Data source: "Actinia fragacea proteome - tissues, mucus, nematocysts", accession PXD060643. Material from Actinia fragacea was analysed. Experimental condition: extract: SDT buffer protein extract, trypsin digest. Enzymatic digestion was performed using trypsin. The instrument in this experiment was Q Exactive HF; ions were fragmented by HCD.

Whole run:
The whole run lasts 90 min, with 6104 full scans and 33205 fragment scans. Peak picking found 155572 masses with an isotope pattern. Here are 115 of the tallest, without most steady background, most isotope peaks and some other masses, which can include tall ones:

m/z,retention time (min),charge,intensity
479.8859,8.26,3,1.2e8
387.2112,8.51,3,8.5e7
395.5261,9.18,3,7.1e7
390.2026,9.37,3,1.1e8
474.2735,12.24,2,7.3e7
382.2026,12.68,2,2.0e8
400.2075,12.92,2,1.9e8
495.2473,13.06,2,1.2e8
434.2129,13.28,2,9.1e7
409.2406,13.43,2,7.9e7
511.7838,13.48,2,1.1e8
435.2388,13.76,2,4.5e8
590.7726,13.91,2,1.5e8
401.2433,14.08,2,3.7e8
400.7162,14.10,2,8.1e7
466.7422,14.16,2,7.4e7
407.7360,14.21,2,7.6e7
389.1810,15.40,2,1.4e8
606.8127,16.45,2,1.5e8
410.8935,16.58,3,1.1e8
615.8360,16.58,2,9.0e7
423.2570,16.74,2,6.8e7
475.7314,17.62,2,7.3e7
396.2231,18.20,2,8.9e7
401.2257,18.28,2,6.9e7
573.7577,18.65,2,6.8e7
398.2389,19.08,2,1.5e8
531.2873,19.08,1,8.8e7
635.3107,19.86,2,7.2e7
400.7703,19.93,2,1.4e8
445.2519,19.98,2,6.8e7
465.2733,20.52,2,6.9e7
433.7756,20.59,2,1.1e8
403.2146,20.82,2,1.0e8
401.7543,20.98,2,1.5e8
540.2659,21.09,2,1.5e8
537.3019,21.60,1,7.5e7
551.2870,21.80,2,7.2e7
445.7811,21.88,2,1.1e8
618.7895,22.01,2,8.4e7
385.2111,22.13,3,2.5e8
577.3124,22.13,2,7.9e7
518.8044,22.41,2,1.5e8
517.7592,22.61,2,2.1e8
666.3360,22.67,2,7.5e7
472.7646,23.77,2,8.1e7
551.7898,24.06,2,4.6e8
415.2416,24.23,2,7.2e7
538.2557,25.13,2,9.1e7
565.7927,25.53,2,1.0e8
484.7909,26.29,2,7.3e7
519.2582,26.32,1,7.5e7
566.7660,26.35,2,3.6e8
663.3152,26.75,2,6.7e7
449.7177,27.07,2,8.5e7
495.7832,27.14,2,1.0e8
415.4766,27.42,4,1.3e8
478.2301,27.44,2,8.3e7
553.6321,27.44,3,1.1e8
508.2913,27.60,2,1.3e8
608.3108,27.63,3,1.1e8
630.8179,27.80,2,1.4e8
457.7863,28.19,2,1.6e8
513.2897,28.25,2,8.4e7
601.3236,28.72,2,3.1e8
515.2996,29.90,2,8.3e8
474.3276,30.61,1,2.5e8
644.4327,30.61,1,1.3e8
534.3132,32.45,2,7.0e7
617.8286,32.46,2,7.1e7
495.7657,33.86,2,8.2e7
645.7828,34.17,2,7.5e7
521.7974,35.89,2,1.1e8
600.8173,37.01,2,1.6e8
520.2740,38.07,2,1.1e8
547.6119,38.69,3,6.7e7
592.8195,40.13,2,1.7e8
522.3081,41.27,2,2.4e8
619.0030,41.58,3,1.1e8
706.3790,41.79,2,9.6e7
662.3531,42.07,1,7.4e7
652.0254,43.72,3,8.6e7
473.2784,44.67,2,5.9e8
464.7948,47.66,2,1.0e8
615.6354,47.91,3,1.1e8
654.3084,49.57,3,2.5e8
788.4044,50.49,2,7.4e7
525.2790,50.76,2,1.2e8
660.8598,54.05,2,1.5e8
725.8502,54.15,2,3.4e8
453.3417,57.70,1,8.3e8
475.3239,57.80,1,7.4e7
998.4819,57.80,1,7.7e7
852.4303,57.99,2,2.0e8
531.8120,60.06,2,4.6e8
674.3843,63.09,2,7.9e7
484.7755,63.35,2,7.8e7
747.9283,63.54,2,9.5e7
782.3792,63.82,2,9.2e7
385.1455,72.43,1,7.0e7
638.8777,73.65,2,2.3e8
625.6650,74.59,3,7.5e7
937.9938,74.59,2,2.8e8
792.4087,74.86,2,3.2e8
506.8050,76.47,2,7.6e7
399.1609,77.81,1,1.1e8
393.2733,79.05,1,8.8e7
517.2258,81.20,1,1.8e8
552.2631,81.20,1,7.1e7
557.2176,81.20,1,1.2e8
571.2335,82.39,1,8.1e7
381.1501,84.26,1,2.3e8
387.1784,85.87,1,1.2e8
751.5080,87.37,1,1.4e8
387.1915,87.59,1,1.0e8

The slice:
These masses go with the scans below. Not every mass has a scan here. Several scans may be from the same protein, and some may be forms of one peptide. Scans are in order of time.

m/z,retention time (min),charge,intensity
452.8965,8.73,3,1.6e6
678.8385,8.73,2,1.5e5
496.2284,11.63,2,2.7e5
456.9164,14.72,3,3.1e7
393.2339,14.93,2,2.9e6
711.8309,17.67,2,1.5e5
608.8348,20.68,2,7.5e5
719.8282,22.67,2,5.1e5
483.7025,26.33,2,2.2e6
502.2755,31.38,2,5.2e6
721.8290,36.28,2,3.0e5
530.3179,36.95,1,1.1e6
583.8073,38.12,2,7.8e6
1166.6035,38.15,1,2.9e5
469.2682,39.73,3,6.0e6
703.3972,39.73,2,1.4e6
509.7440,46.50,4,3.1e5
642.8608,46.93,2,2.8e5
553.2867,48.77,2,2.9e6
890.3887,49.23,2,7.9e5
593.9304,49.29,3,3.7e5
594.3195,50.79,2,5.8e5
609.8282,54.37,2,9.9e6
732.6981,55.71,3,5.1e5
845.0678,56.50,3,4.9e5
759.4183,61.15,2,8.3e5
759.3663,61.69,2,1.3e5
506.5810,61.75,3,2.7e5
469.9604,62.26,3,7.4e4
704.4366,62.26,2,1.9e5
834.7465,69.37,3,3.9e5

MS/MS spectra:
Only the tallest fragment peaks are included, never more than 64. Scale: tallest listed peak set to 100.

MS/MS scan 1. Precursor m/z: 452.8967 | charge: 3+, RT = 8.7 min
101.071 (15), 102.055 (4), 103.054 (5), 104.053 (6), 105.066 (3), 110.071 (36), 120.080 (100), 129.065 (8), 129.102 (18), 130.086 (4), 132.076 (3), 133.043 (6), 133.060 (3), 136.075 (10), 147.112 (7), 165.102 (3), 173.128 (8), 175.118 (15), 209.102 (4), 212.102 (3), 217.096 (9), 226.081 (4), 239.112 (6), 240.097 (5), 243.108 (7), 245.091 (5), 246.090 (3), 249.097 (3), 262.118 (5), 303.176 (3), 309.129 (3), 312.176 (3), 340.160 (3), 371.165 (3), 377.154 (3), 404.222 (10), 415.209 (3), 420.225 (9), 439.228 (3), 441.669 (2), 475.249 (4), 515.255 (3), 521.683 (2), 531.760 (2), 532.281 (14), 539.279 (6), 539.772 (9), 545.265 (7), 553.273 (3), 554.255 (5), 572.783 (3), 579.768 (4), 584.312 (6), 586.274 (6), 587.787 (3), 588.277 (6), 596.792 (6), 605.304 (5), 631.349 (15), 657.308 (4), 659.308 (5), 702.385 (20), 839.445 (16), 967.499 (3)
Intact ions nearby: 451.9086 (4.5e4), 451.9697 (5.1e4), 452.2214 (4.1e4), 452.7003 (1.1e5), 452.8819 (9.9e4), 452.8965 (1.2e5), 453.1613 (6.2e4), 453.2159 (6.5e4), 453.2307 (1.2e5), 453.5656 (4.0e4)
Putative peptide: FNQQHAVQTQR - very strong, 99%
Source protein: Synaptonemal complex protein 3-like (LOC116291049, A0A6P8HN01, Actinia tenebrosa)
Peak assignments:
- 120.080: imm(F)
- 110.071: imm(H)
- 702.385: y6+
- 839.445: y7+
- 101.071: imm(Q)
- 631.349: y5+
- 175.118: y1+
- 532.281: y4+
- 404.222: y3+
- 420.225: y7++
- 539.772: y9-NH3++
- 243.108: int NQ
- 596.792: y10-NH3++
- 539.279: y9-H2O++
- 605.304: y10++
- 245.091: b2-NH3+
- 262.118: b2+
- 475.249: y8-H2O++
- 209.102: int HA
- 967.499: y8+
- 371.165: int NQQ
- 515.255: y4-NH3+
- 303.176: y2+

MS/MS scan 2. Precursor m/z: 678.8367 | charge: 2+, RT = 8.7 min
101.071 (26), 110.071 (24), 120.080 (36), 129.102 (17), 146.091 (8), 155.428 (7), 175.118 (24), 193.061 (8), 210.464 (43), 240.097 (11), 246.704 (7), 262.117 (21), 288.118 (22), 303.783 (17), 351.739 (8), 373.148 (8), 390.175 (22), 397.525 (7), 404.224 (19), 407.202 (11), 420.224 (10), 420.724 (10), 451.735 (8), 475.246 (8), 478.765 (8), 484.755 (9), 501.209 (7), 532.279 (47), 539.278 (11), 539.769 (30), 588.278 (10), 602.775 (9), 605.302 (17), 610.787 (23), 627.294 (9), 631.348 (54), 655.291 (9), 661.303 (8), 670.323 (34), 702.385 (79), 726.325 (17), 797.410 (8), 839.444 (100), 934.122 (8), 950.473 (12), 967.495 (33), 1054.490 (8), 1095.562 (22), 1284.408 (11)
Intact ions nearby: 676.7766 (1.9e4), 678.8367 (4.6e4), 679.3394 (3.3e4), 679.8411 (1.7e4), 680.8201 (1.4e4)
The same neutral mass as scan 1, at another charge and at about the same time. Recurring here: that scan's y3+, y4+, y5+, y6+, y7+, y7++, y8+ and y10++.
Putative peptide: FNQQHAVQTQR - very strong, 99%
Source protein: Synaptonemal complex protein 3-like (LOC116291049, A0A6P8HN01, Actinia tenebrosa)
Peak assignments:
- 839.444: y7+
- 702.385: y6+
- 631.348: y5+
- 532.279: y4+
- 120.080: imm(F)
- 670.323: prec-NH3++
- 967.495: y8+
- 539.769: y9-NH3++
- 101.071: imm(Q)
- 110.071: imm(H)
- 175.118: y1+
- 390.175: b3+
- 1095.562: y9+
- 262.117: b2+
- 404.224: y3+
- 726.325: b6+
- 605.302: y10++
- 950.473: y8-NH3+
- 539.278: y9-H2O++
- 420.724: y7++ 13C
- 420.224: y7++
- 655.291: b5+
- 627.294: a5+
- 475.246: y8-H2O++
- 1054.490: b9+
- 373.148: b3-NH3+
- 501.209: b4-NH3+

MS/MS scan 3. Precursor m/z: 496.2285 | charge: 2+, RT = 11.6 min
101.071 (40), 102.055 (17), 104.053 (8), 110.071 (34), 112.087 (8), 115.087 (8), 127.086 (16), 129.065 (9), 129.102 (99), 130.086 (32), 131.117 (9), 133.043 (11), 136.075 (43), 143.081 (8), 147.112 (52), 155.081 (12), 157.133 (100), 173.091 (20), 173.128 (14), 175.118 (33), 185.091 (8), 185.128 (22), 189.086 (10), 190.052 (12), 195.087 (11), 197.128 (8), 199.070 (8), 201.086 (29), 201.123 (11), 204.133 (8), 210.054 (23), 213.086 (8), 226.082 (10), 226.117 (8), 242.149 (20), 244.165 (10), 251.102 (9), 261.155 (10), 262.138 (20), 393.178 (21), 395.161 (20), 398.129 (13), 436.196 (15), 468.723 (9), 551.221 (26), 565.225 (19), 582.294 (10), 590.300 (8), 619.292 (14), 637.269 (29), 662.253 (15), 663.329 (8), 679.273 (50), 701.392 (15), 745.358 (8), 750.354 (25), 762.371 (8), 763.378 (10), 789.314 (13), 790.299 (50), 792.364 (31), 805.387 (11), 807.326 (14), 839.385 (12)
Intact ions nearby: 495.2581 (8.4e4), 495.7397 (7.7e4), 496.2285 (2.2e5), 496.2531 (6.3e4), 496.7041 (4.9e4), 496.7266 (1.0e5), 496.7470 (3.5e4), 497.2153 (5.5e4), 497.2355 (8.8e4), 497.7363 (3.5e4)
Putative peptide: ALQNGDMDK - very strong, 99%
Source protein: Myotrophin-like (LOC116286781, A0A6P8GY91, Actinia tenebrosa)
Peak assignments:
- 157.133: a2+
- 129.102: y1-H2O+
- 147.112: y1+
- 679.273: y6+
- 790.299: y7-NH3+
- 101.071: imm(Q)
- 130.086: y1-NH3+
- 185.128: b2+
- 393.178: y3+
- 395.161: y7-H2O++
- 262.138: y2+
- 565.225: y5+
- 807.326: y7+
- 789.314: y7-H2O+
- 104.053: imm(M)

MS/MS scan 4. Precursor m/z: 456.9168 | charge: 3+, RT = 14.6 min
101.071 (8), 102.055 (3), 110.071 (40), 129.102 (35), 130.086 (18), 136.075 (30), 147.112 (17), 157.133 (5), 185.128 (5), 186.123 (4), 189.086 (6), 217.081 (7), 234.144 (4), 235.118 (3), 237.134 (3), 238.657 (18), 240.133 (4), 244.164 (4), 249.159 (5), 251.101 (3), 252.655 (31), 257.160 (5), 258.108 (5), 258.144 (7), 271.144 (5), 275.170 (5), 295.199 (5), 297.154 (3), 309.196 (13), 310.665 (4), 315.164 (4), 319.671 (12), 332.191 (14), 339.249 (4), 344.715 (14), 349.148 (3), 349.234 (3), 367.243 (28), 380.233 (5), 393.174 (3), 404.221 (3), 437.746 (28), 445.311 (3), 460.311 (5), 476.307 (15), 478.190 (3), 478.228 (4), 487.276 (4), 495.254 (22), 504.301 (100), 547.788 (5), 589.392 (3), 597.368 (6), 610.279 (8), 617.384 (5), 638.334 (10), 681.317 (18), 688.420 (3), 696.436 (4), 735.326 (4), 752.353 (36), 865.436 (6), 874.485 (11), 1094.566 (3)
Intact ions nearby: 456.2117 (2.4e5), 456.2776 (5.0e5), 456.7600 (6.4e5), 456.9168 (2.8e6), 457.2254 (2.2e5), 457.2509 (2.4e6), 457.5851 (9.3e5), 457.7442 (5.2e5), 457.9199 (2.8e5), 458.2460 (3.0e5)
Putative peptide: RPLHIAADYGQK - very strong, 99%
Source protein: Myotrophin-like (LOC116286781, A0A6P8GY91, Actinia tenebrosa)
Peak assignments:
- 504.301: b4+
- 110.071: imm(H)
- 752.353: y7+
- 129.102: y1-H2O+
- 252.655: b4++
- 136.075: imm(Y)
- 367.243: b3+
- 437.746: b8++
- 495.254: y4+
- 681.317: y6+
- 130.086: y1-NH3+
- 147.112: y1+
- 476.307: a4+
- 344.715: b6++
- 332.191: y3+
- 309.196: b5++
- 874.485: b8+
- 610.279: y5+
- 101.071: imm(Q)
- 258.144: y2-NH3+
- 865.436: y8+
- 257.160: y2-H2O+
- 617.384: b5+
- 258.108: int AAD
- 157.133: int IA-CO
- 275.170: y2+
- 547.788: b10++
- 380.233: b7++
- 185.128: int IA
- 339.249: a3+
- 487.276: b4-NH3+
- 735.326: y7-NH3+
- 315.164: y3-NH3+
- 478.228: y4-NH3+
- 688.420: b6+
- 1094.566: b10+
- 237.134: b2-NH3+
- 349.148: int YGQ
- 349.234: b3-H2O+
- 589.392: a5+

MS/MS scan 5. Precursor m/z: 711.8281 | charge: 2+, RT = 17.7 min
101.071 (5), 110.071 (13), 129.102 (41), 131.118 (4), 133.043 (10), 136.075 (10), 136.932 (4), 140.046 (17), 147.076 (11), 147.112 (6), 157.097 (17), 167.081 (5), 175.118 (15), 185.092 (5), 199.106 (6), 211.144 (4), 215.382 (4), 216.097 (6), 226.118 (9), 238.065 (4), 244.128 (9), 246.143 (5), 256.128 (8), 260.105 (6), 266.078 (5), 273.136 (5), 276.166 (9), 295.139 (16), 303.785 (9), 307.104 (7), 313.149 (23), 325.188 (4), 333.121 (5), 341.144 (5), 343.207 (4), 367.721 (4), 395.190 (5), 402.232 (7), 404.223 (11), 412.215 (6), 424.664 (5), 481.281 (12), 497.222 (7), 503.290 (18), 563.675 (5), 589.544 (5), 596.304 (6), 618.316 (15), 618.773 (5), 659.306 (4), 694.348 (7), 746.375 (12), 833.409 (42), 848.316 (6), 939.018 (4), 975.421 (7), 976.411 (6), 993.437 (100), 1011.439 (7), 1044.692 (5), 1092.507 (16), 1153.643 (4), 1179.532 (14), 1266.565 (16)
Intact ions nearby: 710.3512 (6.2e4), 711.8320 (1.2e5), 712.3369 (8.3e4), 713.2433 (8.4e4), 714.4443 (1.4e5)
Putative peptide: GVSSVC(cam)SQDVQTR - strong, 90%
Source protein: Uncharacterized protein LOC116307484 (LOC116307484, A0A6P8J1Y3, Actinia tenebrosa)
Peak assignments:
- 993.437: y8+
- 833.409: y7+
- 129.102: a2+
- 313.149: b4-H2O+
- 503.290: y4+
- 157.097: b2+
- 1092.507: y9+
- 1266.565: y11+
- 618.316: y5+
- 175.118: y1+
- 1179.532: y10+
- 746.375: y6+
- 404.223: y3+
- 133.043: imm(C(cam))
- 244.128: b3+
- 226.118: b3-H2O+
- 276.166: y2+
- 497.222: y8++
- 975.421: y8-H2O+
- 976.411: y8-NH3+
- 412.215: b5-H2O+
- 216.097: int SQ
- 260.105: int VC(cam)
- 101.071: imm(Q)

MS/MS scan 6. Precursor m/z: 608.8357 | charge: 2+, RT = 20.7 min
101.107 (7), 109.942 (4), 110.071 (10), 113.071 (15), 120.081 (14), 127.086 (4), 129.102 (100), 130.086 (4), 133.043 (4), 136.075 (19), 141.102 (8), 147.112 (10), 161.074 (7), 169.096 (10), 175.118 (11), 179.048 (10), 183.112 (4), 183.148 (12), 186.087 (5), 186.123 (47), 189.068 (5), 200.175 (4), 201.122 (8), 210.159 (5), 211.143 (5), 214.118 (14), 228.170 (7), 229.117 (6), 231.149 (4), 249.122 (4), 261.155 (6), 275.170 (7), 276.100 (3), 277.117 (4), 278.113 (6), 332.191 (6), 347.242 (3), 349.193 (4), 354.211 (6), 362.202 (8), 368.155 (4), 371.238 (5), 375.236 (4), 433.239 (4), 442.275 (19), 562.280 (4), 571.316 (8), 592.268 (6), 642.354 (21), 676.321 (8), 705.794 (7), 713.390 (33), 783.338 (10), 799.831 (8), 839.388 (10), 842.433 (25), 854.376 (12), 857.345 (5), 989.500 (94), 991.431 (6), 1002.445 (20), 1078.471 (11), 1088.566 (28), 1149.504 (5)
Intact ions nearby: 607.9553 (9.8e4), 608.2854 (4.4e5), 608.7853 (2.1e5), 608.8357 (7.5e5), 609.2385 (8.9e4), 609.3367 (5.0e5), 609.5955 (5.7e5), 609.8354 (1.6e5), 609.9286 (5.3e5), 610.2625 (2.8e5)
Putative peptide: KVFEAAEAPVR - very strong, 99%
Source protein: Isocitrate dehydrogenase [NAD] subunit, mitochondrial (LOC116307492, A0A6P8J9X2, Actinia tenebrosa)
Peak assignments:
- 989.500: y9+
- 713.390: y7+
- 1088.566: y10+
- 842.433: y8+
- 642.354: y6+
- 442.275: y4+
- 120.081: imm(F)
- 175.118: y1+
- 571.316: y5+
- 228.170: b2+
- 101.107: a1+
- 354.211: y3-NH3+
- 371.238: y3+
- 210.159: b2-H2O+
- 211.143: b2-NH3+
- 200.175: a2+
- 375.236: b3+
- 347.242: a3+

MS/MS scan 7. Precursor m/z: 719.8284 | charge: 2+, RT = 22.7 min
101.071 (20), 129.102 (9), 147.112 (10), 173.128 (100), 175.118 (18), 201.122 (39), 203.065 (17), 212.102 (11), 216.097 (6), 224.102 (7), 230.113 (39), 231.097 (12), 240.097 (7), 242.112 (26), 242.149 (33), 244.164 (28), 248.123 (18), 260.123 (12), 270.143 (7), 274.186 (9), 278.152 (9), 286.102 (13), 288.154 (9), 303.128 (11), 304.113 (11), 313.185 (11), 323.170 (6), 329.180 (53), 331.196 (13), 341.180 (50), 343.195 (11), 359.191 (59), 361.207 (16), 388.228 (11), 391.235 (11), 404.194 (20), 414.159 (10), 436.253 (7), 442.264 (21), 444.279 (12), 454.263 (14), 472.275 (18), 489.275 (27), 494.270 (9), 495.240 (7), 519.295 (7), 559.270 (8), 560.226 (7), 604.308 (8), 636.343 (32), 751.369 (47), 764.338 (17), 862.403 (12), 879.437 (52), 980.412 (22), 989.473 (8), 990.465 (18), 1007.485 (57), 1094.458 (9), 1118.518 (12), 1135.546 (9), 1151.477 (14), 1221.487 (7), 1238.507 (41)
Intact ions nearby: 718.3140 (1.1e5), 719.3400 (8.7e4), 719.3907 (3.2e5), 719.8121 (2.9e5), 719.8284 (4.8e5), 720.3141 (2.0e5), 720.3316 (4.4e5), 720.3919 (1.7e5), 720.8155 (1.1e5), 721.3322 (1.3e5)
Putative peptide: SDTQQQDFTNVR - very strong, 99%
Source protein: Synaptonemal complex protein 3-like (LOC116291049, A0A6P8HN01, Actinia tenebrosa)
Peak assignments:
- 1007.485: y8+
- 751.369: y6+
- 636.343: y5+
- 489.275: y4+
- 101.071: imm(Q)
- 990.465: y8-NH3+
- 175.118: y1+
- 203.065: b2+
- 286.102: b3-H2O+
- 862.403: y7-NH3+
- 1118.518: y9-NH3+
- 388.228: y3+
- 304.113: b3+
- 414.159: b4-H2O+
- 274.186: y2+
- 1135.546: y9+
- 559.270: y9-H2O++
- 989.473: y8-H2O+
- 560.226: b5+
- 495.240: y8-H2O++

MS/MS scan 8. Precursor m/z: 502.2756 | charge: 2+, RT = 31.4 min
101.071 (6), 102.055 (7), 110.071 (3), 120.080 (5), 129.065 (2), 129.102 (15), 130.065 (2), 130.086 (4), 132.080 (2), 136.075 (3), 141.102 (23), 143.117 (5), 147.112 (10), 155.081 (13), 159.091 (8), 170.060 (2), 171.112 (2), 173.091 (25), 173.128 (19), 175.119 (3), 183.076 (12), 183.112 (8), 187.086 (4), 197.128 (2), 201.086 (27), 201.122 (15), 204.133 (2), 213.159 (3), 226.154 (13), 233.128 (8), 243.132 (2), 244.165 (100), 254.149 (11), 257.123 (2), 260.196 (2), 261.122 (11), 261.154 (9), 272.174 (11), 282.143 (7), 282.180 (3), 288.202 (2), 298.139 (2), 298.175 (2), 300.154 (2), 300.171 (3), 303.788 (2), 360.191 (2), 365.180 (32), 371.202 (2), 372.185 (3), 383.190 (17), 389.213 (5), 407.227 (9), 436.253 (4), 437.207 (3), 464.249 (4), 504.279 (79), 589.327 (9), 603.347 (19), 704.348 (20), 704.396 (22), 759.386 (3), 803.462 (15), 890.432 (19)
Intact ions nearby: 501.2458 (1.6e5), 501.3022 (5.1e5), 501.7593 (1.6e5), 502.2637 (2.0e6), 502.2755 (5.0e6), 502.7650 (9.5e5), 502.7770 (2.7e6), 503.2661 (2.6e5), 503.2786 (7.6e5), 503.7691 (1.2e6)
Putative peptide: EAVTVPYPK - very strong, 99%
Source protein: ATP synthase subunit d, mitochondrial (LOC116302693, A0A6P8ILQ7, Actinia tenebrosa)
Peak assignments:
- 244.165: y2+
- 504.279: y4+
- 201.086: b2+
- 173.091: a2+
- 704.396: y6+
- 173.128: int VT-CO
- 603.347: y5+
- 383.190: b4-H2O+
- 201.122: int VT
- 129.102: y1-H2O+
- 803.462: y7+
- 226.154: y2-H2O+
- 183.076: b2-H2O+
- 261.122: int PY
- 147.112: y1+
- 407.227: y3+
- 183.112: int VT-H2O
- 233.128: int PY-CO
- 282.143: b3-H2O+
- 102.055: a1+
- 143.117: int AV-CO
- 130.086: y1-NH3+
- 136.075: imm(Y)
- 300.154: b3+
- 298.175: int TVP
- 171.112: int AV
- 360.191: int VPY
- 197.128: int VP

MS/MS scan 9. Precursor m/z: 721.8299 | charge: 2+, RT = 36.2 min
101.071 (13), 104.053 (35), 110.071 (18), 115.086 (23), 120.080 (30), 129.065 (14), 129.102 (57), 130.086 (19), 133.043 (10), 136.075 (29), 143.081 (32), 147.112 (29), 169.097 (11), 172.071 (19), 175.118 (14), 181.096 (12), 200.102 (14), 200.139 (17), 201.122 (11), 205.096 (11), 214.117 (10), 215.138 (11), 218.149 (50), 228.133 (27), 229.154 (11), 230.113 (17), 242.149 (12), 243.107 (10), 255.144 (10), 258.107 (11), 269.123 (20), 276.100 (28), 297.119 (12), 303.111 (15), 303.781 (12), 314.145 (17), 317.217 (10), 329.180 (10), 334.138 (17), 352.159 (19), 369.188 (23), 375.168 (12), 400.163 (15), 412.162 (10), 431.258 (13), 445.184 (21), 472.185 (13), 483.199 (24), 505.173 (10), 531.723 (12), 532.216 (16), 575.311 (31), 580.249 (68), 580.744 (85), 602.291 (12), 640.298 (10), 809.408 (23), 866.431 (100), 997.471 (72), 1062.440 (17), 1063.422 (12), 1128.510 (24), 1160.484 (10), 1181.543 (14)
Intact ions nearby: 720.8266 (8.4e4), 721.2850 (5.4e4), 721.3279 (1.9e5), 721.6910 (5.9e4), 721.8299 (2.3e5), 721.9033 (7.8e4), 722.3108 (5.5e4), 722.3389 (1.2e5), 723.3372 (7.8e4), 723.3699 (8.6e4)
Putative peptide: AAGNMMGSFGSNVAK picked at isotope +1 - very strong, 99%
Source protein: Uncharacterized protein LOC116296441 (LOC116296441, A0A6P8HYA7, Actinia tenebrosa)
Peak assignments:
- 866.431: y9+
- 997.471: y10+
- 129.102: y1-H2O+
- 218.149: y2+
- 104.053: imm(M)
- 143.081: b2+
- 575.311: y6+
- 120.080: imm(F)
- 147.112: y1+
- 276.100: int MGS
- 1128.510: y11+
- 809.408: y8+
- 115.086: a2+
- 445.184: b5+
- 130.086: y1-NH3+
- 172.071: int GN
- 314.145: b4+
- 200.139: y2-H2O+
- 303.111: int GNM
- 200.102: b3+
- 129.065: int AG
- 101.071: int AG-CO
- 431.258: y4+
- 297.119: b4-NH3+
- 201.122: y2-NH3+
- 205.096: int FG
- 214.117: int NV
- 317.217: y3+
- 243.107: int AGN

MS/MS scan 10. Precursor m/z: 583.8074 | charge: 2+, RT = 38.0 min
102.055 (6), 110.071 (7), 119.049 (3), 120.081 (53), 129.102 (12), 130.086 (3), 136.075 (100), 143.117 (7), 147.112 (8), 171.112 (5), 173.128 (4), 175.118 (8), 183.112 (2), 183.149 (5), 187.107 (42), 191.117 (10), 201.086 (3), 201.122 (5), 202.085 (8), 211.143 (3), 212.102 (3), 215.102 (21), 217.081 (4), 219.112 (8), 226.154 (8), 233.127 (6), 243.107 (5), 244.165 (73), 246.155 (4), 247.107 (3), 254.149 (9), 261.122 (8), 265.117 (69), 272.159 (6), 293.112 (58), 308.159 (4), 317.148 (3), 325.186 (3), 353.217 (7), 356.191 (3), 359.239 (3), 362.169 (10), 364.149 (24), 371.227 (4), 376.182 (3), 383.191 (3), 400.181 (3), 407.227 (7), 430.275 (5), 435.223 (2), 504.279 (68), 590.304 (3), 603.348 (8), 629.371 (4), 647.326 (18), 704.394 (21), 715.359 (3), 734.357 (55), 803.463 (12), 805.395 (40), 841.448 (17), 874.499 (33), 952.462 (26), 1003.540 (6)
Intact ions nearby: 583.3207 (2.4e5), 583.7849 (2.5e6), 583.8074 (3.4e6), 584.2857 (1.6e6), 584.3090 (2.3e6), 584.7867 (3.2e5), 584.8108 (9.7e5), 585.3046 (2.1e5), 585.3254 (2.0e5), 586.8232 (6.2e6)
Compared with scan 8, this peptide measures about 163.06 Da heavier. The peaks in common include scan 8's y1+, y2+, y3+, y4+, y5+, y6+ and y7+. Shifted by that mass: scan 8's b2+ to 364.149 (b3+ here).
Putative peptide: YEAVTVPYPK - very strong, 99%
Source protein: ATP synthase subunit d, mitochondrial (LOC116302693, A0A6P8ILQ7, Actinia tenebrosa)
Peak assignments:
- 136.075: imm(Y)
- 244.165: y2+
- 265.117: a2+
- 504.279: y4+
- 293.112: b2+
- 874.499: y8+
- 364.149: b3+
- 704.394: y6+
- 803.463: y7+
- 129.102: y1-H2O+
- 254.149: int AVT-H2O
- 603.348: y5+
- 226.154: y2-H2O+
- 261.122: int PY
- 147.112: y1+
- 143.117: int AV-CO
- 407.227: y3+
- 1003.540: y9+
- 102.055: imm(E)
- 233.127: int PY-CO
- 272.159: int AVT
- 171.112: int AV
- 201.122: int VT
- 371.227: int AVTV
- 173.128: int VT-CO
- 201.086: int EA
- 130.086: y1-NH3+
- 183.112: int VT-H2O

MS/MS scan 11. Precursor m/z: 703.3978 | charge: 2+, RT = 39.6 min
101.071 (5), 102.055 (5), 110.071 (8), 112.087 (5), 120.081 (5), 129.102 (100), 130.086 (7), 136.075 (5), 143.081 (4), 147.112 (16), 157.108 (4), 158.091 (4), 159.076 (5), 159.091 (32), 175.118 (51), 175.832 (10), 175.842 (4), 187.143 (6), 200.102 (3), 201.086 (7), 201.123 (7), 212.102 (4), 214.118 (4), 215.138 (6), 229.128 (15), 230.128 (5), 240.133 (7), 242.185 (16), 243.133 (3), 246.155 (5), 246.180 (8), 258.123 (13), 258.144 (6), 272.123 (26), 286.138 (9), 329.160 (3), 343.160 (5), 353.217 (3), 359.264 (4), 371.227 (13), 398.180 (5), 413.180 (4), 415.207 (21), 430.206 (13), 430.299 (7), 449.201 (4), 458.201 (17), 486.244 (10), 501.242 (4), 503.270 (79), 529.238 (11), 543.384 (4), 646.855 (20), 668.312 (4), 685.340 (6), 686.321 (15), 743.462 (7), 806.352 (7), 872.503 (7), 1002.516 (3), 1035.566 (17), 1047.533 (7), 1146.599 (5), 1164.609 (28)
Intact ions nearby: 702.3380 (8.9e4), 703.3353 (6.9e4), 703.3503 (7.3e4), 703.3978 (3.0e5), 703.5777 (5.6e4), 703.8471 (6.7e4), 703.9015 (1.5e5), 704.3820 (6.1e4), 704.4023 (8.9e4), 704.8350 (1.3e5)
Putative peptide: IKEYEAELALVK - very strong, 99%
Source protein: ATP synthase subunit d, mitochondrial (LOC116302693, A0A6P8ILQ7, Actinia tenebrosa)
Peak assignments:
- 129.102: y1-H2O+
- 1164.609: y10+
- 646.855: y11++
- 1035.566: y9+
- 147.112: y1+
- 242.185: b2+
- 371.227: b3+
- 246.180: y2+
- 743.462: y7+
- 430.299: y4+
- 1047.533: b9+
- 872.503: y8+
- 130.086: y1-NH3+
- 1146.599: y10-H2O+
- 136.075: imm(Y)
- 102.055: imm(E)
- 359.264: y3+
- 543.384: y5+
- 353.217: b3-H2O+

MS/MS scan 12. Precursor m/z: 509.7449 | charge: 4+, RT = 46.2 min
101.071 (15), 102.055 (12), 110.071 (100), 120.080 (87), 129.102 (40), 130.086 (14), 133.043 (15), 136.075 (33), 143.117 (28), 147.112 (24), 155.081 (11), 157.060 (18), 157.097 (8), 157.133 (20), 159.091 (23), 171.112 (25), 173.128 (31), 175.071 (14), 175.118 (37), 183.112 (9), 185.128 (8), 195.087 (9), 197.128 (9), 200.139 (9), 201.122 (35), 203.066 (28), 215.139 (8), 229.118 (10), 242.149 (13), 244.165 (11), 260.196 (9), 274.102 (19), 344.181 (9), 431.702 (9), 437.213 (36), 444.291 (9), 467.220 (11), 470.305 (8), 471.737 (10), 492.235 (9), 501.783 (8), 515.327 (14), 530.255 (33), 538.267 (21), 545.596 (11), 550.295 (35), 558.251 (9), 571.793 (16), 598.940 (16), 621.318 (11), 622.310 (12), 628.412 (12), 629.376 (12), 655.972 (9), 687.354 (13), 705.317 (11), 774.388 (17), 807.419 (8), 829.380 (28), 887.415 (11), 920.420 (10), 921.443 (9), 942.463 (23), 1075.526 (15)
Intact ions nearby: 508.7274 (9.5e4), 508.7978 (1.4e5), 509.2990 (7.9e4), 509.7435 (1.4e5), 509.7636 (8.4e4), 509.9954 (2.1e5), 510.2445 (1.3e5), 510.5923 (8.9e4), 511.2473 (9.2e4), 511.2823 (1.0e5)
Putative peptide: AGLC(cam)HDLGHGPFSHLFDR - very strong, 99%
Source protein: Deoxynucleoside triphosphate triphosphohydrolase SAMHD1-like (LOC116299490, A0A6P8IA25, Actinia tenebrosa)
Peak assignments:
- 110.071: imm(H)
- 120.080: imm(F)
- 175.118: y1+
- 437.213: y3+
- 550.295: y4+
- 538.267: y9++
- 774.388: y6+
- 598.940: y15+++
- 101.071: a2+
- 133.043: imm(C(cam))
- 1075.526: y9+
- 687.354: y5+
- 242.149: b3+
- 545.596: y14+++
- 558.251: b11++
- 344.181: y5++

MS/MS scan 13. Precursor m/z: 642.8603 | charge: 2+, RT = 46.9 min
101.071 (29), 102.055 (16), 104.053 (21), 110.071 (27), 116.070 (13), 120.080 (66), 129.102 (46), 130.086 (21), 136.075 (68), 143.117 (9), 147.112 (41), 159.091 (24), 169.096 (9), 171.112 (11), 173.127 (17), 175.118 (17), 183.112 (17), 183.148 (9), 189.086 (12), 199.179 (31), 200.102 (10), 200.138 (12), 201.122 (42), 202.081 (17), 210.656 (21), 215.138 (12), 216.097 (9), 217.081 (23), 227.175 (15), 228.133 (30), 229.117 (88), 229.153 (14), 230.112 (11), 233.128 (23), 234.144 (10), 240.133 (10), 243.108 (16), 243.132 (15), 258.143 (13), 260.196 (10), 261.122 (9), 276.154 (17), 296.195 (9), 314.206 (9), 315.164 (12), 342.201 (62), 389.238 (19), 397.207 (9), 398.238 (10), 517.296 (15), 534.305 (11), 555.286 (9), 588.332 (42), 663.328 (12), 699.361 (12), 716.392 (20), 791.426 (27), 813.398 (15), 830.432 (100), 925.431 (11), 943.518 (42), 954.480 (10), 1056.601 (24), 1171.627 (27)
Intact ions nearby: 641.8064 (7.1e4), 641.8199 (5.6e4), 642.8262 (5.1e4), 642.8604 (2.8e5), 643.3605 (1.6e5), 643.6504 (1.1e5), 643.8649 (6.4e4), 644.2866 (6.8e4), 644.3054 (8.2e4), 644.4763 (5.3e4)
Putative peptide: IDLLNQAQLEK - very strong, 99%
Source protein: Symplekin-like (LOC116301216, A0A6P8IH51, Actinia tenebrosa)
Peak assignments:
- 830.432: y7+
- 229.117: b2+
- 342.201: b3+
- 129.102: y1-H2O+
- 201.122: a2+
- 588.332: y5+
- 943.518: y8+
- 147.112: y1+
- 199.179: int LL-CO
- 228.133: int LN
- 101.071: imm(Q)
- 1171.627: y10+
- 1056.601: y9+
- 130.086: y1-NH3+
- 716.392: y6+
- 389.238: y3+
- 276.154: y2+
- 243.108: int NQ
- 102.055: imm(E)
- 517.296: y4+
- 243.132: int LE
- 227.175: int LL
- 258.143: y2-H2O+
- 699.361: y6-NH3+
- 215.138: int LE-CO
- 200.138: int LN-CO
- 200.102: int QA
- 314.206: a3+

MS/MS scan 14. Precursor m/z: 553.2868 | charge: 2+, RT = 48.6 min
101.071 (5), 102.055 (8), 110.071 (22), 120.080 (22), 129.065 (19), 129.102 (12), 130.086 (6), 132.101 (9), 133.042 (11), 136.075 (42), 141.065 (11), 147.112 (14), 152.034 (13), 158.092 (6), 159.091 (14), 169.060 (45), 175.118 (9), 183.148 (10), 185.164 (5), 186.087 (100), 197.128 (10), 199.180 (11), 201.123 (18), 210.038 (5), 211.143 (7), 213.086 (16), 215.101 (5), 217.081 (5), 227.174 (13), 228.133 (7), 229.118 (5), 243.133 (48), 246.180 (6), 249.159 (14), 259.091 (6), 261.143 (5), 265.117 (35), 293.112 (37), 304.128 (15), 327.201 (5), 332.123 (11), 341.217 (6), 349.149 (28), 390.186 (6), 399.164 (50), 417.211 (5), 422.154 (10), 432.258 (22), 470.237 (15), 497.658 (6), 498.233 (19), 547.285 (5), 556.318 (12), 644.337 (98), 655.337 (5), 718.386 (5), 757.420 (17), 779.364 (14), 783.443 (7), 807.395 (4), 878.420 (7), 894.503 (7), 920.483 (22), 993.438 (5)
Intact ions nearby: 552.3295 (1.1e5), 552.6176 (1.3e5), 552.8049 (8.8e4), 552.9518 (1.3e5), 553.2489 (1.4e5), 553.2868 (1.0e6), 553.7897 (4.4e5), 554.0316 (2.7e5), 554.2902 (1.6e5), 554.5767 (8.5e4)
Putative peptide: GQYIPDWVK - very strong, 99%
Source protein: ATP synthase subunit d, mitochondrial (LOC116302693, A0A6P8ILQ7, Actinia tenebrosa)
Peak assignments:
- 186.087: b2+
- 644.337: y5+
- 399.164: int PDW
- 169.060: b2-NH3+
- 136.075: imm(Y)
- 349.149: b3+
- 920.483: y7+
- 432.258: y3+
- 498.233: int PDWV
- 757.420: y6+
- 213.086: int PD
- 159.091: imm(W)
- 147.112: y1+
- 129.102: y1-H2O+
- 332.123: b3-NH3+
- 183.148: int IP-CO
- 211.143: int IP
- 158.092: a2+
- 246.180: y2+
- 130.086: y1-NH3+
- 547.285: y4+
- 101.071: imm(Q)

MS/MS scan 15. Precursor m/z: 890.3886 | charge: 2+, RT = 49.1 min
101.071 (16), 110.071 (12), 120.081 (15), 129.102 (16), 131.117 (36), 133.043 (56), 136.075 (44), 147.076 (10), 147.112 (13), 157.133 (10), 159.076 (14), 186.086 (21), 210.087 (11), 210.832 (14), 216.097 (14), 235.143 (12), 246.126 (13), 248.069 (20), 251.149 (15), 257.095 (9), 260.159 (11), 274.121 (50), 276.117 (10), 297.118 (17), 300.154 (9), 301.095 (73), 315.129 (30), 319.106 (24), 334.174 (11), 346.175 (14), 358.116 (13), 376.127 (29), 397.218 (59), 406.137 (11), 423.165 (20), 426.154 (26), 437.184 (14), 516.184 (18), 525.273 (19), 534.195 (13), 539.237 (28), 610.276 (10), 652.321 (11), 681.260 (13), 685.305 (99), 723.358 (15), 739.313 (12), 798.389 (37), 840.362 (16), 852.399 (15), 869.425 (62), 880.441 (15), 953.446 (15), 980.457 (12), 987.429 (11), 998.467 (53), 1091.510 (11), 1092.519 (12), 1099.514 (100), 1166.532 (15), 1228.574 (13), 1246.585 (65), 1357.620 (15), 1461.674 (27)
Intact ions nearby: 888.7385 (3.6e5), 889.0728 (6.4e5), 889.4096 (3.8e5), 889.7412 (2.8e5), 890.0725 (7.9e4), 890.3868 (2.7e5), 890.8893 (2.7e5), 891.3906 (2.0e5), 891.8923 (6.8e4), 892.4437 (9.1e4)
Putative peptide: ASC(cam)SQFTEAIC(cam)QHLQ - very strong, 99%
Source protein: Isocitrate dehydrogenase [NAD] subunit, mitochondrial (LOC116307492, A0A6P8J9X2, Actinia tenebrosa)
Peak assignments:
- 1099.514: y9+
- 685.305: y5+
- 301.095: b3-H2O+
- 1246.585: y10+
- 869.425: y7+
- 397.218: y3+
- 133.043: imm(C(cam))
- 998.467: y8+
- 274.121: int IC(cam)
- 798.389: y6+
- 376.127: int C(cam)SQ
- 539.237: int IC(cam)QH
- 1461.674: y12+
- 426.154: int C(cam)QH
- 319.106: b3+
- 248.069: int SC(cam)
- 525.273: y4+
- 516.184: b5-H2O+
- 101.071: imm(Q)
- 852.399: y7-NH3+
- 1357.620: y11-NH3+
- 251.149: int HL
- 120.081: imm(F)
- 216.097: int SQ
- 159.076: b2+
- 1228.574: y10-H2O+
- 681.260: b6+
- 358.116: int C(cam)SQ-H2O
- 246.126: int IC(cam)-CO
- 534.195: b5+
- 980.457: y8-H2O+
- 110.071: imm(H)
- 406.137: b4+
- 260.159: y2+
- 147.076: y1+

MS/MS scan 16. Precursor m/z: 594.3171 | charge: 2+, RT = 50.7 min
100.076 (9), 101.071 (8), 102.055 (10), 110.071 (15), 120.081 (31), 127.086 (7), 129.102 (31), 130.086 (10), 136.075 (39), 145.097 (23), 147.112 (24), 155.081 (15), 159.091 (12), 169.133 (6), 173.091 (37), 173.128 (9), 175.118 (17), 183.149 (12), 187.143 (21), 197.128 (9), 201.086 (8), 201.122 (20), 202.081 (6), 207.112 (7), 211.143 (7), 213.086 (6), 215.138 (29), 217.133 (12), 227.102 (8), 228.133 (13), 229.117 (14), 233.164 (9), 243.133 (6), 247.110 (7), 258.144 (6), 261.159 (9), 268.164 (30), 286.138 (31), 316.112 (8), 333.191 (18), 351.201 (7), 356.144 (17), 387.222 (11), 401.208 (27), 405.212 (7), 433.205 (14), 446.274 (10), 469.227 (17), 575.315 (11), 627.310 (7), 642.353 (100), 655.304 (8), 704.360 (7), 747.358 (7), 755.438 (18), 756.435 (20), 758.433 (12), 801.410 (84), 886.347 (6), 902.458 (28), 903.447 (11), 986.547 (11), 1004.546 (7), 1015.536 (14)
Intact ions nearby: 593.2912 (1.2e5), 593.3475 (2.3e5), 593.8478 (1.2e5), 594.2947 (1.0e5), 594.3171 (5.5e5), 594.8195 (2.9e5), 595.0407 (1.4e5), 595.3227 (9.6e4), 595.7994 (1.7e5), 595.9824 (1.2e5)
Putative peptide: ATLTPEELWK - very strong, 99%
Source protein: Clustered mitochondria protein homolog (LOC116288106, A0A6P8HDI2, Actinia tenebrosa)
Peak assignments:
- 801.410: y6+
- 173.091: b2+
- 129.102: y1-H2O+
- 268.164: b3-H2O+
- 902.458: y7+
- 401.208: y6++
- 147.112: y1+
- 145.097: a2+
- 333.191: y2+
- 356.144: int PEE
- 469.227: int PEEL
- 155.081: b2-H2O+
- 1015.536: y8+
- 159.091: imm(W)
- 575.315: y4+
- 387.222: b4+
- 130.086: y1-NH3+
- 446.274: y3+
- 102.055: imm(E)
- 655.304: int PEELW
- 704.360: y5+

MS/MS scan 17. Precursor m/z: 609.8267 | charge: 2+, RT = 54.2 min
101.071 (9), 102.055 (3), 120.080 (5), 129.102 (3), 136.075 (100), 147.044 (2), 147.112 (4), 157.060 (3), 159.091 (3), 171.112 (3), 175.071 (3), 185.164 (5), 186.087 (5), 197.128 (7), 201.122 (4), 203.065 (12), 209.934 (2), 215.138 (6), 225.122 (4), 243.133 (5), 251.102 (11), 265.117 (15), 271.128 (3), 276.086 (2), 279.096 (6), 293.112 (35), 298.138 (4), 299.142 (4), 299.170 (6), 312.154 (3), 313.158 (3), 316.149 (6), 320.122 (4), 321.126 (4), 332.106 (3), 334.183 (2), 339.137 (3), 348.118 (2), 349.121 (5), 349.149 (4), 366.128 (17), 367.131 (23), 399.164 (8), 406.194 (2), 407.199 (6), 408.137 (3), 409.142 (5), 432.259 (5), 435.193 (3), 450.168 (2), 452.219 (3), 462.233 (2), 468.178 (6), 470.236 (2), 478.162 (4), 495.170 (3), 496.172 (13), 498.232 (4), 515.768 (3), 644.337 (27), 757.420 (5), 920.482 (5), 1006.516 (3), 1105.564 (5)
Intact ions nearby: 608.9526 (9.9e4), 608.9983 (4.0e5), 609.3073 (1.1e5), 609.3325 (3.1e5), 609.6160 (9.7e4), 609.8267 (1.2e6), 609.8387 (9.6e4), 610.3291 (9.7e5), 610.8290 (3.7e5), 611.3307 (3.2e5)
Against scan 14, the neutral mass is about 113.08 Da heavier. Shared peaks include that scan's y1+, y3+, y5+, y6+ and y7+. Moved by the same mass: that scan's b2+ to 299.170 (b3+ here), b3+ to 462.233 (b4+ here).
Putative peptide: IGQYIPDWVK - very strong, 99%
Source protein: ATP synthase subunit d, mitochondrial (LOC116302693, A0A6P8ILQ7, Actinia tenebrosa)
Peak assignments:
- 136.075: imm(Y)
- 644.337: y5+
- 101.071: imm(Q)
- 399.164: int PDW
- 299.170: b3+
- 432.259: y3+
- 920.482: y7+
- 1105.564: y9+
- 757.420: y6+
- 498.232: int PDWV
- 147.112: y1+
- 349.149: int GQY
- 171.112: b2+
- 159.091: imm(W)
- 129.102: y1-H2O+
- 515.768: y8-H2O++
- 462.233: b4+

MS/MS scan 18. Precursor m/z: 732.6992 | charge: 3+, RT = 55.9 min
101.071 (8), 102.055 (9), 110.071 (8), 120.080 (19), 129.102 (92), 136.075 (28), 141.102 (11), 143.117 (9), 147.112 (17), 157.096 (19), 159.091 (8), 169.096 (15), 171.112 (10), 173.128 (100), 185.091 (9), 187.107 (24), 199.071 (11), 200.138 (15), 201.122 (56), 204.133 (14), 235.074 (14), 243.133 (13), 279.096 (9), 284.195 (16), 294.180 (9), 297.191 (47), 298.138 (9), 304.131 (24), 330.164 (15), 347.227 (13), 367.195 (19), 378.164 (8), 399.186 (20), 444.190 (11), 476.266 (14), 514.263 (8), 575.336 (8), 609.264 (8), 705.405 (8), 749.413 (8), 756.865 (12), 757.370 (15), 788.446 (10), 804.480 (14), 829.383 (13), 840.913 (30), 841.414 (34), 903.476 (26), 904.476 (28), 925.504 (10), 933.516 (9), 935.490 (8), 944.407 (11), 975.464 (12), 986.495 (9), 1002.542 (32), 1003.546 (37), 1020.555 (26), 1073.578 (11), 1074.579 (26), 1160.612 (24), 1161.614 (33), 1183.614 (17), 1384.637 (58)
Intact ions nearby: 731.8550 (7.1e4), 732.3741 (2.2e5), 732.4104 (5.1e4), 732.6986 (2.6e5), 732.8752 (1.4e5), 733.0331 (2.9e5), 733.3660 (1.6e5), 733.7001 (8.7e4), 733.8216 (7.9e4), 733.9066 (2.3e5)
Putative peptide: SLESVPAKPETIDWEFYGK - very strong, 99%
Source protein: ATP synthase subunit d, mitochondrial (LOC116302693, A0A6P8ILQ7, Actinia tenebrosa)
Peak assignments:
- 173.128: a2+
- 129.102: y1-H2O+
- 1384.637: y11+
- 201.122: b2+
- 297.191: int PAK
- 841.414: y14++ 13C
- 840.913: y14++
- 136.075: imm(Y)
- 187.107: y2-NH3+
- 399.186: b4-H2O+
- 120.080: imm(F)
- 367.195: y3+
- 147.112: y1+
- 330.164: b3+
- 757.370: y12++ 13C
- 204.133: y2+
- 829.383: y6+
- 756.865: y12++
- 944.407: y7+
- 102.055: imm(E)
- 514.263: y4+
- 159.091: imm(W)

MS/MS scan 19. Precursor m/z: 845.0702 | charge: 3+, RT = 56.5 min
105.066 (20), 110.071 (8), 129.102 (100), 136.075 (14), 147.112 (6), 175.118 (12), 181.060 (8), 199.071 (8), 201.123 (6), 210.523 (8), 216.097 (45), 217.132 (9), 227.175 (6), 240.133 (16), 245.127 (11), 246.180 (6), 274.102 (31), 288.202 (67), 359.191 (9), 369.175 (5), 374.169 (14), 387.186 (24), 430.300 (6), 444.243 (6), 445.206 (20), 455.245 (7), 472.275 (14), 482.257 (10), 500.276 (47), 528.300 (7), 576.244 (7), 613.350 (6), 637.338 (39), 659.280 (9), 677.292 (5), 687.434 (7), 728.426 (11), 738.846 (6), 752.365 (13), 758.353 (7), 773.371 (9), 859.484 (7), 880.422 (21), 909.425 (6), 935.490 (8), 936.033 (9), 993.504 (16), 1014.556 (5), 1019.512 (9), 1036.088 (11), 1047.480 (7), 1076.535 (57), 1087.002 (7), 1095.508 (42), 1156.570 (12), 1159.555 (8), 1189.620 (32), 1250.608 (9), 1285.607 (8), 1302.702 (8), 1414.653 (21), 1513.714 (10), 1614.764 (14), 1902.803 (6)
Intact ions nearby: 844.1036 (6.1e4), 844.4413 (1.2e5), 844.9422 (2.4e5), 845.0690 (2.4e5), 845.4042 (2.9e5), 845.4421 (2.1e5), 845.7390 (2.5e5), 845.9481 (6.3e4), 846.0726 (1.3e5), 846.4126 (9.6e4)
Putative peptide: SQKPFEAMTVEEYLQDHPDLR - very strong, 99%
Source protein: ATP synthase subunit d, mitochondrial (LOC116302693, A0A6P8ILQ7, Actinia tenebrosa)
Peak assignments:
- 288.202: y2+
- 500.276: y4+
- 216.097: b2+
- 1095.508: y18++
- 637.338: y5+
- 880.422: y7+
- 1414.653: y11+
- 445.206: int PFEA
- 993.504: y8+
- 374.169: int PFE
- 136.075: imm(Y)
- 1614.764: y13+
- 752.365: y6+
- 1156.570: y9+
- 175.118: y1+
- 245.127: int PF
- 1513.714: y12+
- 217.132: int PF-CO
- 773.371: y19+++
- 1285.607: y10+
- 1159.555: y19++
- 110.071: imm(H)
- 199.071: b2-NH3+
- 576.244: int PFEAM
- 1087.002: y18-NH3++
- 201.123: int TV
- 677.292: int PFEAMT

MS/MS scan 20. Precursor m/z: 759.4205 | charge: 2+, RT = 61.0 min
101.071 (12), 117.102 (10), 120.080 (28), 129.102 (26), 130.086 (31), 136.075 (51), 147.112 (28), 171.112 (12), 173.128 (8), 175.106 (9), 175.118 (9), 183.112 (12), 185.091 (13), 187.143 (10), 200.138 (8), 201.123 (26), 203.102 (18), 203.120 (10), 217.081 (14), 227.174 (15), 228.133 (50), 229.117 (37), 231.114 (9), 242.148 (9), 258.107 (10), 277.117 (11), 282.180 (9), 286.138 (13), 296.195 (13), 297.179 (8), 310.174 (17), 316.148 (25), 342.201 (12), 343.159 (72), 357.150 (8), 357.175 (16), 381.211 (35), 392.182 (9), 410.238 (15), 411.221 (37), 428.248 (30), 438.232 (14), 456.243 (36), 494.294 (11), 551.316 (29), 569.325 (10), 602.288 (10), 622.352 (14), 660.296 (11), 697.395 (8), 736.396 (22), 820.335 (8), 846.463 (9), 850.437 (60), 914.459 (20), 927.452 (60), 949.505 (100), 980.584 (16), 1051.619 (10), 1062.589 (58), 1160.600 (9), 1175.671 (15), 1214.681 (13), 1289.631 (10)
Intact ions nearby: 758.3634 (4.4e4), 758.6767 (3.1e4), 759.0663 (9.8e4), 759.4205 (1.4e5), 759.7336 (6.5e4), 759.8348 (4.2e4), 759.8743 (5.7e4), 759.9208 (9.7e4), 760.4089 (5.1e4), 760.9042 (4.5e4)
Putative peptide: GGLDLLVNNAGIAYK - very strong, 99%
Source protein: carbonyl reductase (NADPH) (LOC116298141, A0A6P8I3G2, Actinia tenebrosa)
Peak assignments:
- 949.505: y9+
- 343.159: b4+
- 850.437: y8+
- 1062.589: y10+
- 136.075: imm(Y)
- 228.133: b3+
- 229.117: int LD
- 456.243: b5+
- 381.211: y3+
- 130.086: y1-NH3+
- 428.248: a5+
- 551.316: y5+
- 147.112: y1+
- 201.123: int LD-CO
- 129.102: y1-H2O+
- 736.396: y7+
- 310.174: y2+
- 227.174: int LL
- 1175.671: y11+
- 622.352: y6+
- 438.232: b5-H2O+
- 286.138: int GLD
- 342.201: int LDL
- 171.112: int GL
- 494.294: y4+
- 569.325: b6+
- 242.148: int AGI
- 357.150: int NNAG
- 200.138: a3+

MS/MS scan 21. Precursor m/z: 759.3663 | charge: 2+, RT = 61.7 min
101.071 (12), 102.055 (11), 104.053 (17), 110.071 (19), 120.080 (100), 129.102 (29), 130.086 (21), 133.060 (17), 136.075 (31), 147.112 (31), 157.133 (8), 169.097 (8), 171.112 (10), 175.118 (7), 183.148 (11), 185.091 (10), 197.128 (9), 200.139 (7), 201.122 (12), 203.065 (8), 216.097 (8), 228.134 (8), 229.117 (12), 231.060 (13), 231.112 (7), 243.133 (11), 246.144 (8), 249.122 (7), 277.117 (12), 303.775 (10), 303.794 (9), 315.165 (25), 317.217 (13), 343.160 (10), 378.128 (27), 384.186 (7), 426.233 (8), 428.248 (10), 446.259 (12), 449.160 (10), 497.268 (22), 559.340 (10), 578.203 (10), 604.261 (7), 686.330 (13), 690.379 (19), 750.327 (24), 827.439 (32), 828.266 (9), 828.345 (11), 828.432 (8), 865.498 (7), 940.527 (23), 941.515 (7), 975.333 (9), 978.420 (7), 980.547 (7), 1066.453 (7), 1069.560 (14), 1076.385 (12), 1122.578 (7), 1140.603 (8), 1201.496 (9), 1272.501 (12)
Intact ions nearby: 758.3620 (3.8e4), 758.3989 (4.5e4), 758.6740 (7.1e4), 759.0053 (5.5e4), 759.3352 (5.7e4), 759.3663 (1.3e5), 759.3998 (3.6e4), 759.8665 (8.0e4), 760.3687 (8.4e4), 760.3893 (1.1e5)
Putative peptide: DDFAELHMIEGLK - very strong, 99%
Source protein: Clustered mitochondria protein homolog (LOC116288106, A0A6P8HDI2, Actinia tenebrosa)
Peak assignments:
- 120.080: imm(F)
- 827.439: y7+
- 147.112: y1+
- 129.102: y1-H2O+
- 378.128: b3+
- 940.527: y8+
- 130.086: y1-NH3+
- 110.071: imm(H)
- 690.379: y6+
- 104.053: imm(M)
- 1069.560: y9+
- 231.060: b2+
- 317.217: y3+
- 446.259: y4+
- 102.055: imm(E)
- 828.345: b7+
- 243.133: int EL
- 428.248: y4-H2O+
- 578.203: b5+
- 559.340: y5+
- 171.112: int GL
- 449.160: b4+
- 1201.496: b10+
- 1140.603: y10+
- 203.065: a2+
- 1122.578: y10-H2O+

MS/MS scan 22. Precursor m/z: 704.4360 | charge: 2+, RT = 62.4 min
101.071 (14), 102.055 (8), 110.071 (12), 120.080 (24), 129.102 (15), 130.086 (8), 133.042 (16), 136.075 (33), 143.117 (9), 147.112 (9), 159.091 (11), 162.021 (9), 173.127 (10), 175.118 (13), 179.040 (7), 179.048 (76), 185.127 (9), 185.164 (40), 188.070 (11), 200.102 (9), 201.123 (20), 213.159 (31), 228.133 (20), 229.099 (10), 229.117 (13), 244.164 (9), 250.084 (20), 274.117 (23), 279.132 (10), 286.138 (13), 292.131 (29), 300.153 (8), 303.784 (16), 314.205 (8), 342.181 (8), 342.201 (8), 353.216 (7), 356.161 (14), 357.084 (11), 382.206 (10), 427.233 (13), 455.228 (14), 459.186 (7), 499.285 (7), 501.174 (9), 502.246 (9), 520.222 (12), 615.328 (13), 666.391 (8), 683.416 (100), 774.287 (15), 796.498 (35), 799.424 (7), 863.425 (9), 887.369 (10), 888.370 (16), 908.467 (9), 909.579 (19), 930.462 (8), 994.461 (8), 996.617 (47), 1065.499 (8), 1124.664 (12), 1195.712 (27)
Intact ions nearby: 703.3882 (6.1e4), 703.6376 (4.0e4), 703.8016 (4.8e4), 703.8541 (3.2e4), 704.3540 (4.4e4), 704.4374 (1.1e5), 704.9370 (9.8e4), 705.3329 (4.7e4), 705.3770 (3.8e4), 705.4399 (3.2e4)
Putative peptide: VIAQSIIPGILQR - very strong, 99%
Source protein: Clustered mitochondria protein homolog (LOC116288106, A0A6P8HDI2, Actinia tenebrosa)
Peak assignments:
- 683.416: y6+
- 996.617: y9+
- 185.164: a2+
- 796.498: y7+
- 213.159: b2+
- 1195.712: y11+
- 909.579: y8+
- 101.071: imm(Q)
- 175.118: y1+
- 1124.664: y10+
- 314.205: int SII
- 666.391: y6-NH3+
- 499.285: b5+

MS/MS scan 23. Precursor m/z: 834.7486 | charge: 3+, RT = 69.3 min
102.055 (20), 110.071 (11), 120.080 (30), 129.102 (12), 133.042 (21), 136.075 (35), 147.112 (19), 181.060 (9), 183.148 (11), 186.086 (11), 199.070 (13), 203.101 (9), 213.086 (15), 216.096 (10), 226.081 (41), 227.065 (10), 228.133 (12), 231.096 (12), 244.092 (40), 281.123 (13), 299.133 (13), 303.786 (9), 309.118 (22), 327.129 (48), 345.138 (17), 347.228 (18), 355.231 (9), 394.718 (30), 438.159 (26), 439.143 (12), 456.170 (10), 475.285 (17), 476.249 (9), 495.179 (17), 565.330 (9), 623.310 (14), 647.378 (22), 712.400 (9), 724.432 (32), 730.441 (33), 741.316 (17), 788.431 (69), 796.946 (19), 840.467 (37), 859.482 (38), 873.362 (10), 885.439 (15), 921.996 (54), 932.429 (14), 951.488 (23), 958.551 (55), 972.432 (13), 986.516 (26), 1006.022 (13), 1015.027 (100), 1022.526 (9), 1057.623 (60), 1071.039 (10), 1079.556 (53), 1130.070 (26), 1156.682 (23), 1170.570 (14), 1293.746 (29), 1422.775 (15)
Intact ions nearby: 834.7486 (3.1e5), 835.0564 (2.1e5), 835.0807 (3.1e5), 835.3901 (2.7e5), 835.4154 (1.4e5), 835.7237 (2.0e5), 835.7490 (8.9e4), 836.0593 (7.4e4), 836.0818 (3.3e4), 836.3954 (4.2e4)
Putative peptide: ENTEGEYSGIEHVVVEGVVQSIK - very strong, 99%
Source protein: Isocitrate dehydrogenase [NAD] subunit, mitochondrial (LOC116307492, A0A6P8J9X2, Actinia tenebrosa)
Peak assignments:
- 1015.027: y19++
- 788.431: y15-NH3++
- 1057.623: y10+
- 958.551: y9+
- 921.996: y17++
- 1079.556: y20++
- 327.129: b3-H2O+
- 226.081: b2-H2O+
- 244.092: b2+
- 859.482: y8+
- 840.467: y16++
- 136.075: imm(Y)
- 730.441: y7+
- 1293.746: y12+
- 986.516: y18++
- 1130.070: y21++
- 1156.682: y11+
- 647.378: y12++
- 102.055: a1+
- 147.112: y1+
- 796.946: y15++
- 347.228: y3+
- 345.138: b3+
- 475.285: y4+
- 213.086: int TE-H2O
- 1422.775: y13+
- 1006.022: y19-H2O++
- 231.096: int TE
- 228.133: int VQ
- 129.102: y1-H2O+
- 110.071: imm(H)
- 227.065: b2-NH3+
- 216.096: a2+
- 456.170: b4-H2O+
- 1071.039: y20-NH3++
- 203.101: int TE-CO

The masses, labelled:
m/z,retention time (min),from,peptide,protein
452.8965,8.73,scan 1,FNQQHAVQTQR,Synaptonemal complex protein 3-like (A0A6P8HN01)
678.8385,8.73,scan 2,FNQQHAVQTQR,Synaptonemal complex protein 3-like (A0A6P8HN01)
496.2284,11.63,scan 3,ALQNGDMDK,Myotrophin-like (A0A6P8GY91)
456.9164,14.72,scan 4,RPLHIAADYGQK,Myotrophin-like (A0A6P8GY91)
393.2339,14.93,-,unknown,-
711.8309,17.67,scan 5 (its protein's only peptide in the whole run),GVSSVC(cam)SQDVQTR,Uncharacterized protein LOC116307484 (A0A6P8J1Y3) (rests on one peptide)
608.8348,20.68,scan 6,KVFEAAEAPVR,"Isocitrate dehydrogenase [NAD] subunit, mitochondrial (A0A6P8J9X2)"
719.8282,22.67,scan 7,SDTQQQDFTNVR,Synaptonemal complex protein 3-like (A0A6P8HN01)
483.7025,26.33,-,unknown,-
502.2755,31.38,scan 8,EAVTVPYPK,"ATP synthase subunit d, mitochondrial (A0A6P8ILQ7)"
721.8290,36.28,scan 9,AAGNMMGSFGSNVAK picked at isotope +1,Uncharacterized protein LOC116296441 (A0A6P8HYA7)
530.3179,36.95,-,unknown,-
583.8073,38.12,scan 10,YEAVTVPYPK,"ATP synthase subunit d, mitochondrial (A0A6P8ILQ7)"
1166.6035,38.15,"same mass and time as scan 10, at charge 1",YEAVTVPYPK,"ATP synthase subunit d, mitochondrial (A0A6P8ILQ7)"
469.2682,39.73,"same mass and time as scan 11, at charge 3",IKEYEAELALVK,"ATP synthase subunit d, mitochondrial (A0A6P8ILQ7)"
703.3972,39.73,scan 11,IKEYEAELALVK,"ATP synthase subunit d, mitochondrial (A0A6P8ILQ7)"
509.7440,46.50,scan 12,AGLC(cam)HDLGHGPFSHLFDR,Deoxynucleoside triphosphate triphosphohydrolase SAMHD1-like (A0A6P8IA25)
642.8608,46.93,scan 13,IDLLNQAQLEK,Symplekin-like (A0A6P8IH51)
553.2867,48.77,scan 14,GQYIPDWVK,"ATP synthase subunit d, mitochondrial (A0A6P8ILQ7)"
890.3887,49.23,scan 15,ASC(cam)SQFTEAIC(cam)QHLQ,"Isocitrate dehydrogenase [NAD] subunit, mitochondrial (A0A6P8J9X2)"
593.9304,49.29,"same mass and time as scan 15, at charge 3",ASC(cam)SQFTEAIC(cam)QHLQ,"Isocitrate dehydrogenase [NAD] subunit, mitochondrial (A0A6P8J9X2)"
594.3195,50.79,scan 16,ATLTPEELWK,Clustered mitochondria protein homolog (A0A6P8HDI2)
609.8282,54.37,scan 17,IGQYIPDWVK,"ATP synthase subunit d, mitochondrial (A0A6P8ILQ7)"
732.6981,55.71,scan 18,SLESVPAKPETIDWEFYGK,"ATP synthase subunit d, mitochondrial (A0A6P8ILQ7)"
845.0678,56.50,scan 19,SQKPFEAMTVEEYLQDHPDLR,"ATP synthase subunit d, mitochondrial (A0A6P8ILQ7)"
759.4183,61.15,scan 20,GGLDLLVNNAGIAYK,carbonyl reductase (NADPH) (A0A6P8I3G2)
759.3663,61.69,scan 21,DDFAELHMIEGLK,Clustered mitochondria protein homolog (A0A6P8HDI2)
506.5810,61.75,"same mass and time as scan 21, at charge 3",DDFAELHMIEGLK,Clustered mitochondria protein homolog (A0A6P8HDI2)
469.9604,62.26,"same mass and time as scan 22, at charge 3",VIAQSIIPGILQR,Clustered mitochondria protein homolog (A0A6P8HDI2)
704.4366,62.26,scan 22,VIAQSIIPGILQR,Clustered mitochondria protein homolog (A0A6P8HDI2)
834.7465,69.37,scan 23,ENTEGEYSGIEHVVVEGVVQSIK,"Isocitrate dehydrogenase [NAD] subunit, mitochondrial (A0A6P8J9X2)"

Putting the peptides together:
- Scans 1, 2 and 7: 2 peptides of Synaptonemal complex protein 3-like (LOC116291049, A0A6P8HN01, Actinia tenebrosa). These scans cover residues 171-181 and 227-238 of its 248 residues.
- Scans 3 and 4: 2 peptides of Myotrophin-like (LOC116286781, A0A6P8GY91, Actinia tenebrosa). These scans cover residues 8-16 and 37-48 of its 123 residues.
- Scans 6, 15 and 23: 3 peptides of Isocitrate dehydrogenase [NAD] subunit, mitochondrial (LOC116307492, A0A6P8J9X2, Actinia tenebrosa). These scans cover residues 69-79, 164-186 and 366-380 of its 380 residues.
- Scans 8, 10, 11, 14, 17, 18 and 19: 7 peptides of ATP synthase subunit d, mitochondrial (LOC116302693, A0A6P8ILQ7, Actinia tenebrosa). These scans cover residues 6-15, 41-59, 74-83 and 112-144 of its 157 residues.
- Scans 16, 21 and 22: 3 peptides of Clustered mitochondria protein homolog (LOC116288106, A0A6P8HDI2, Actinia tenebrosa). These scans cover residues 126-138, 513-525 and 927-936 of its 1310 residues.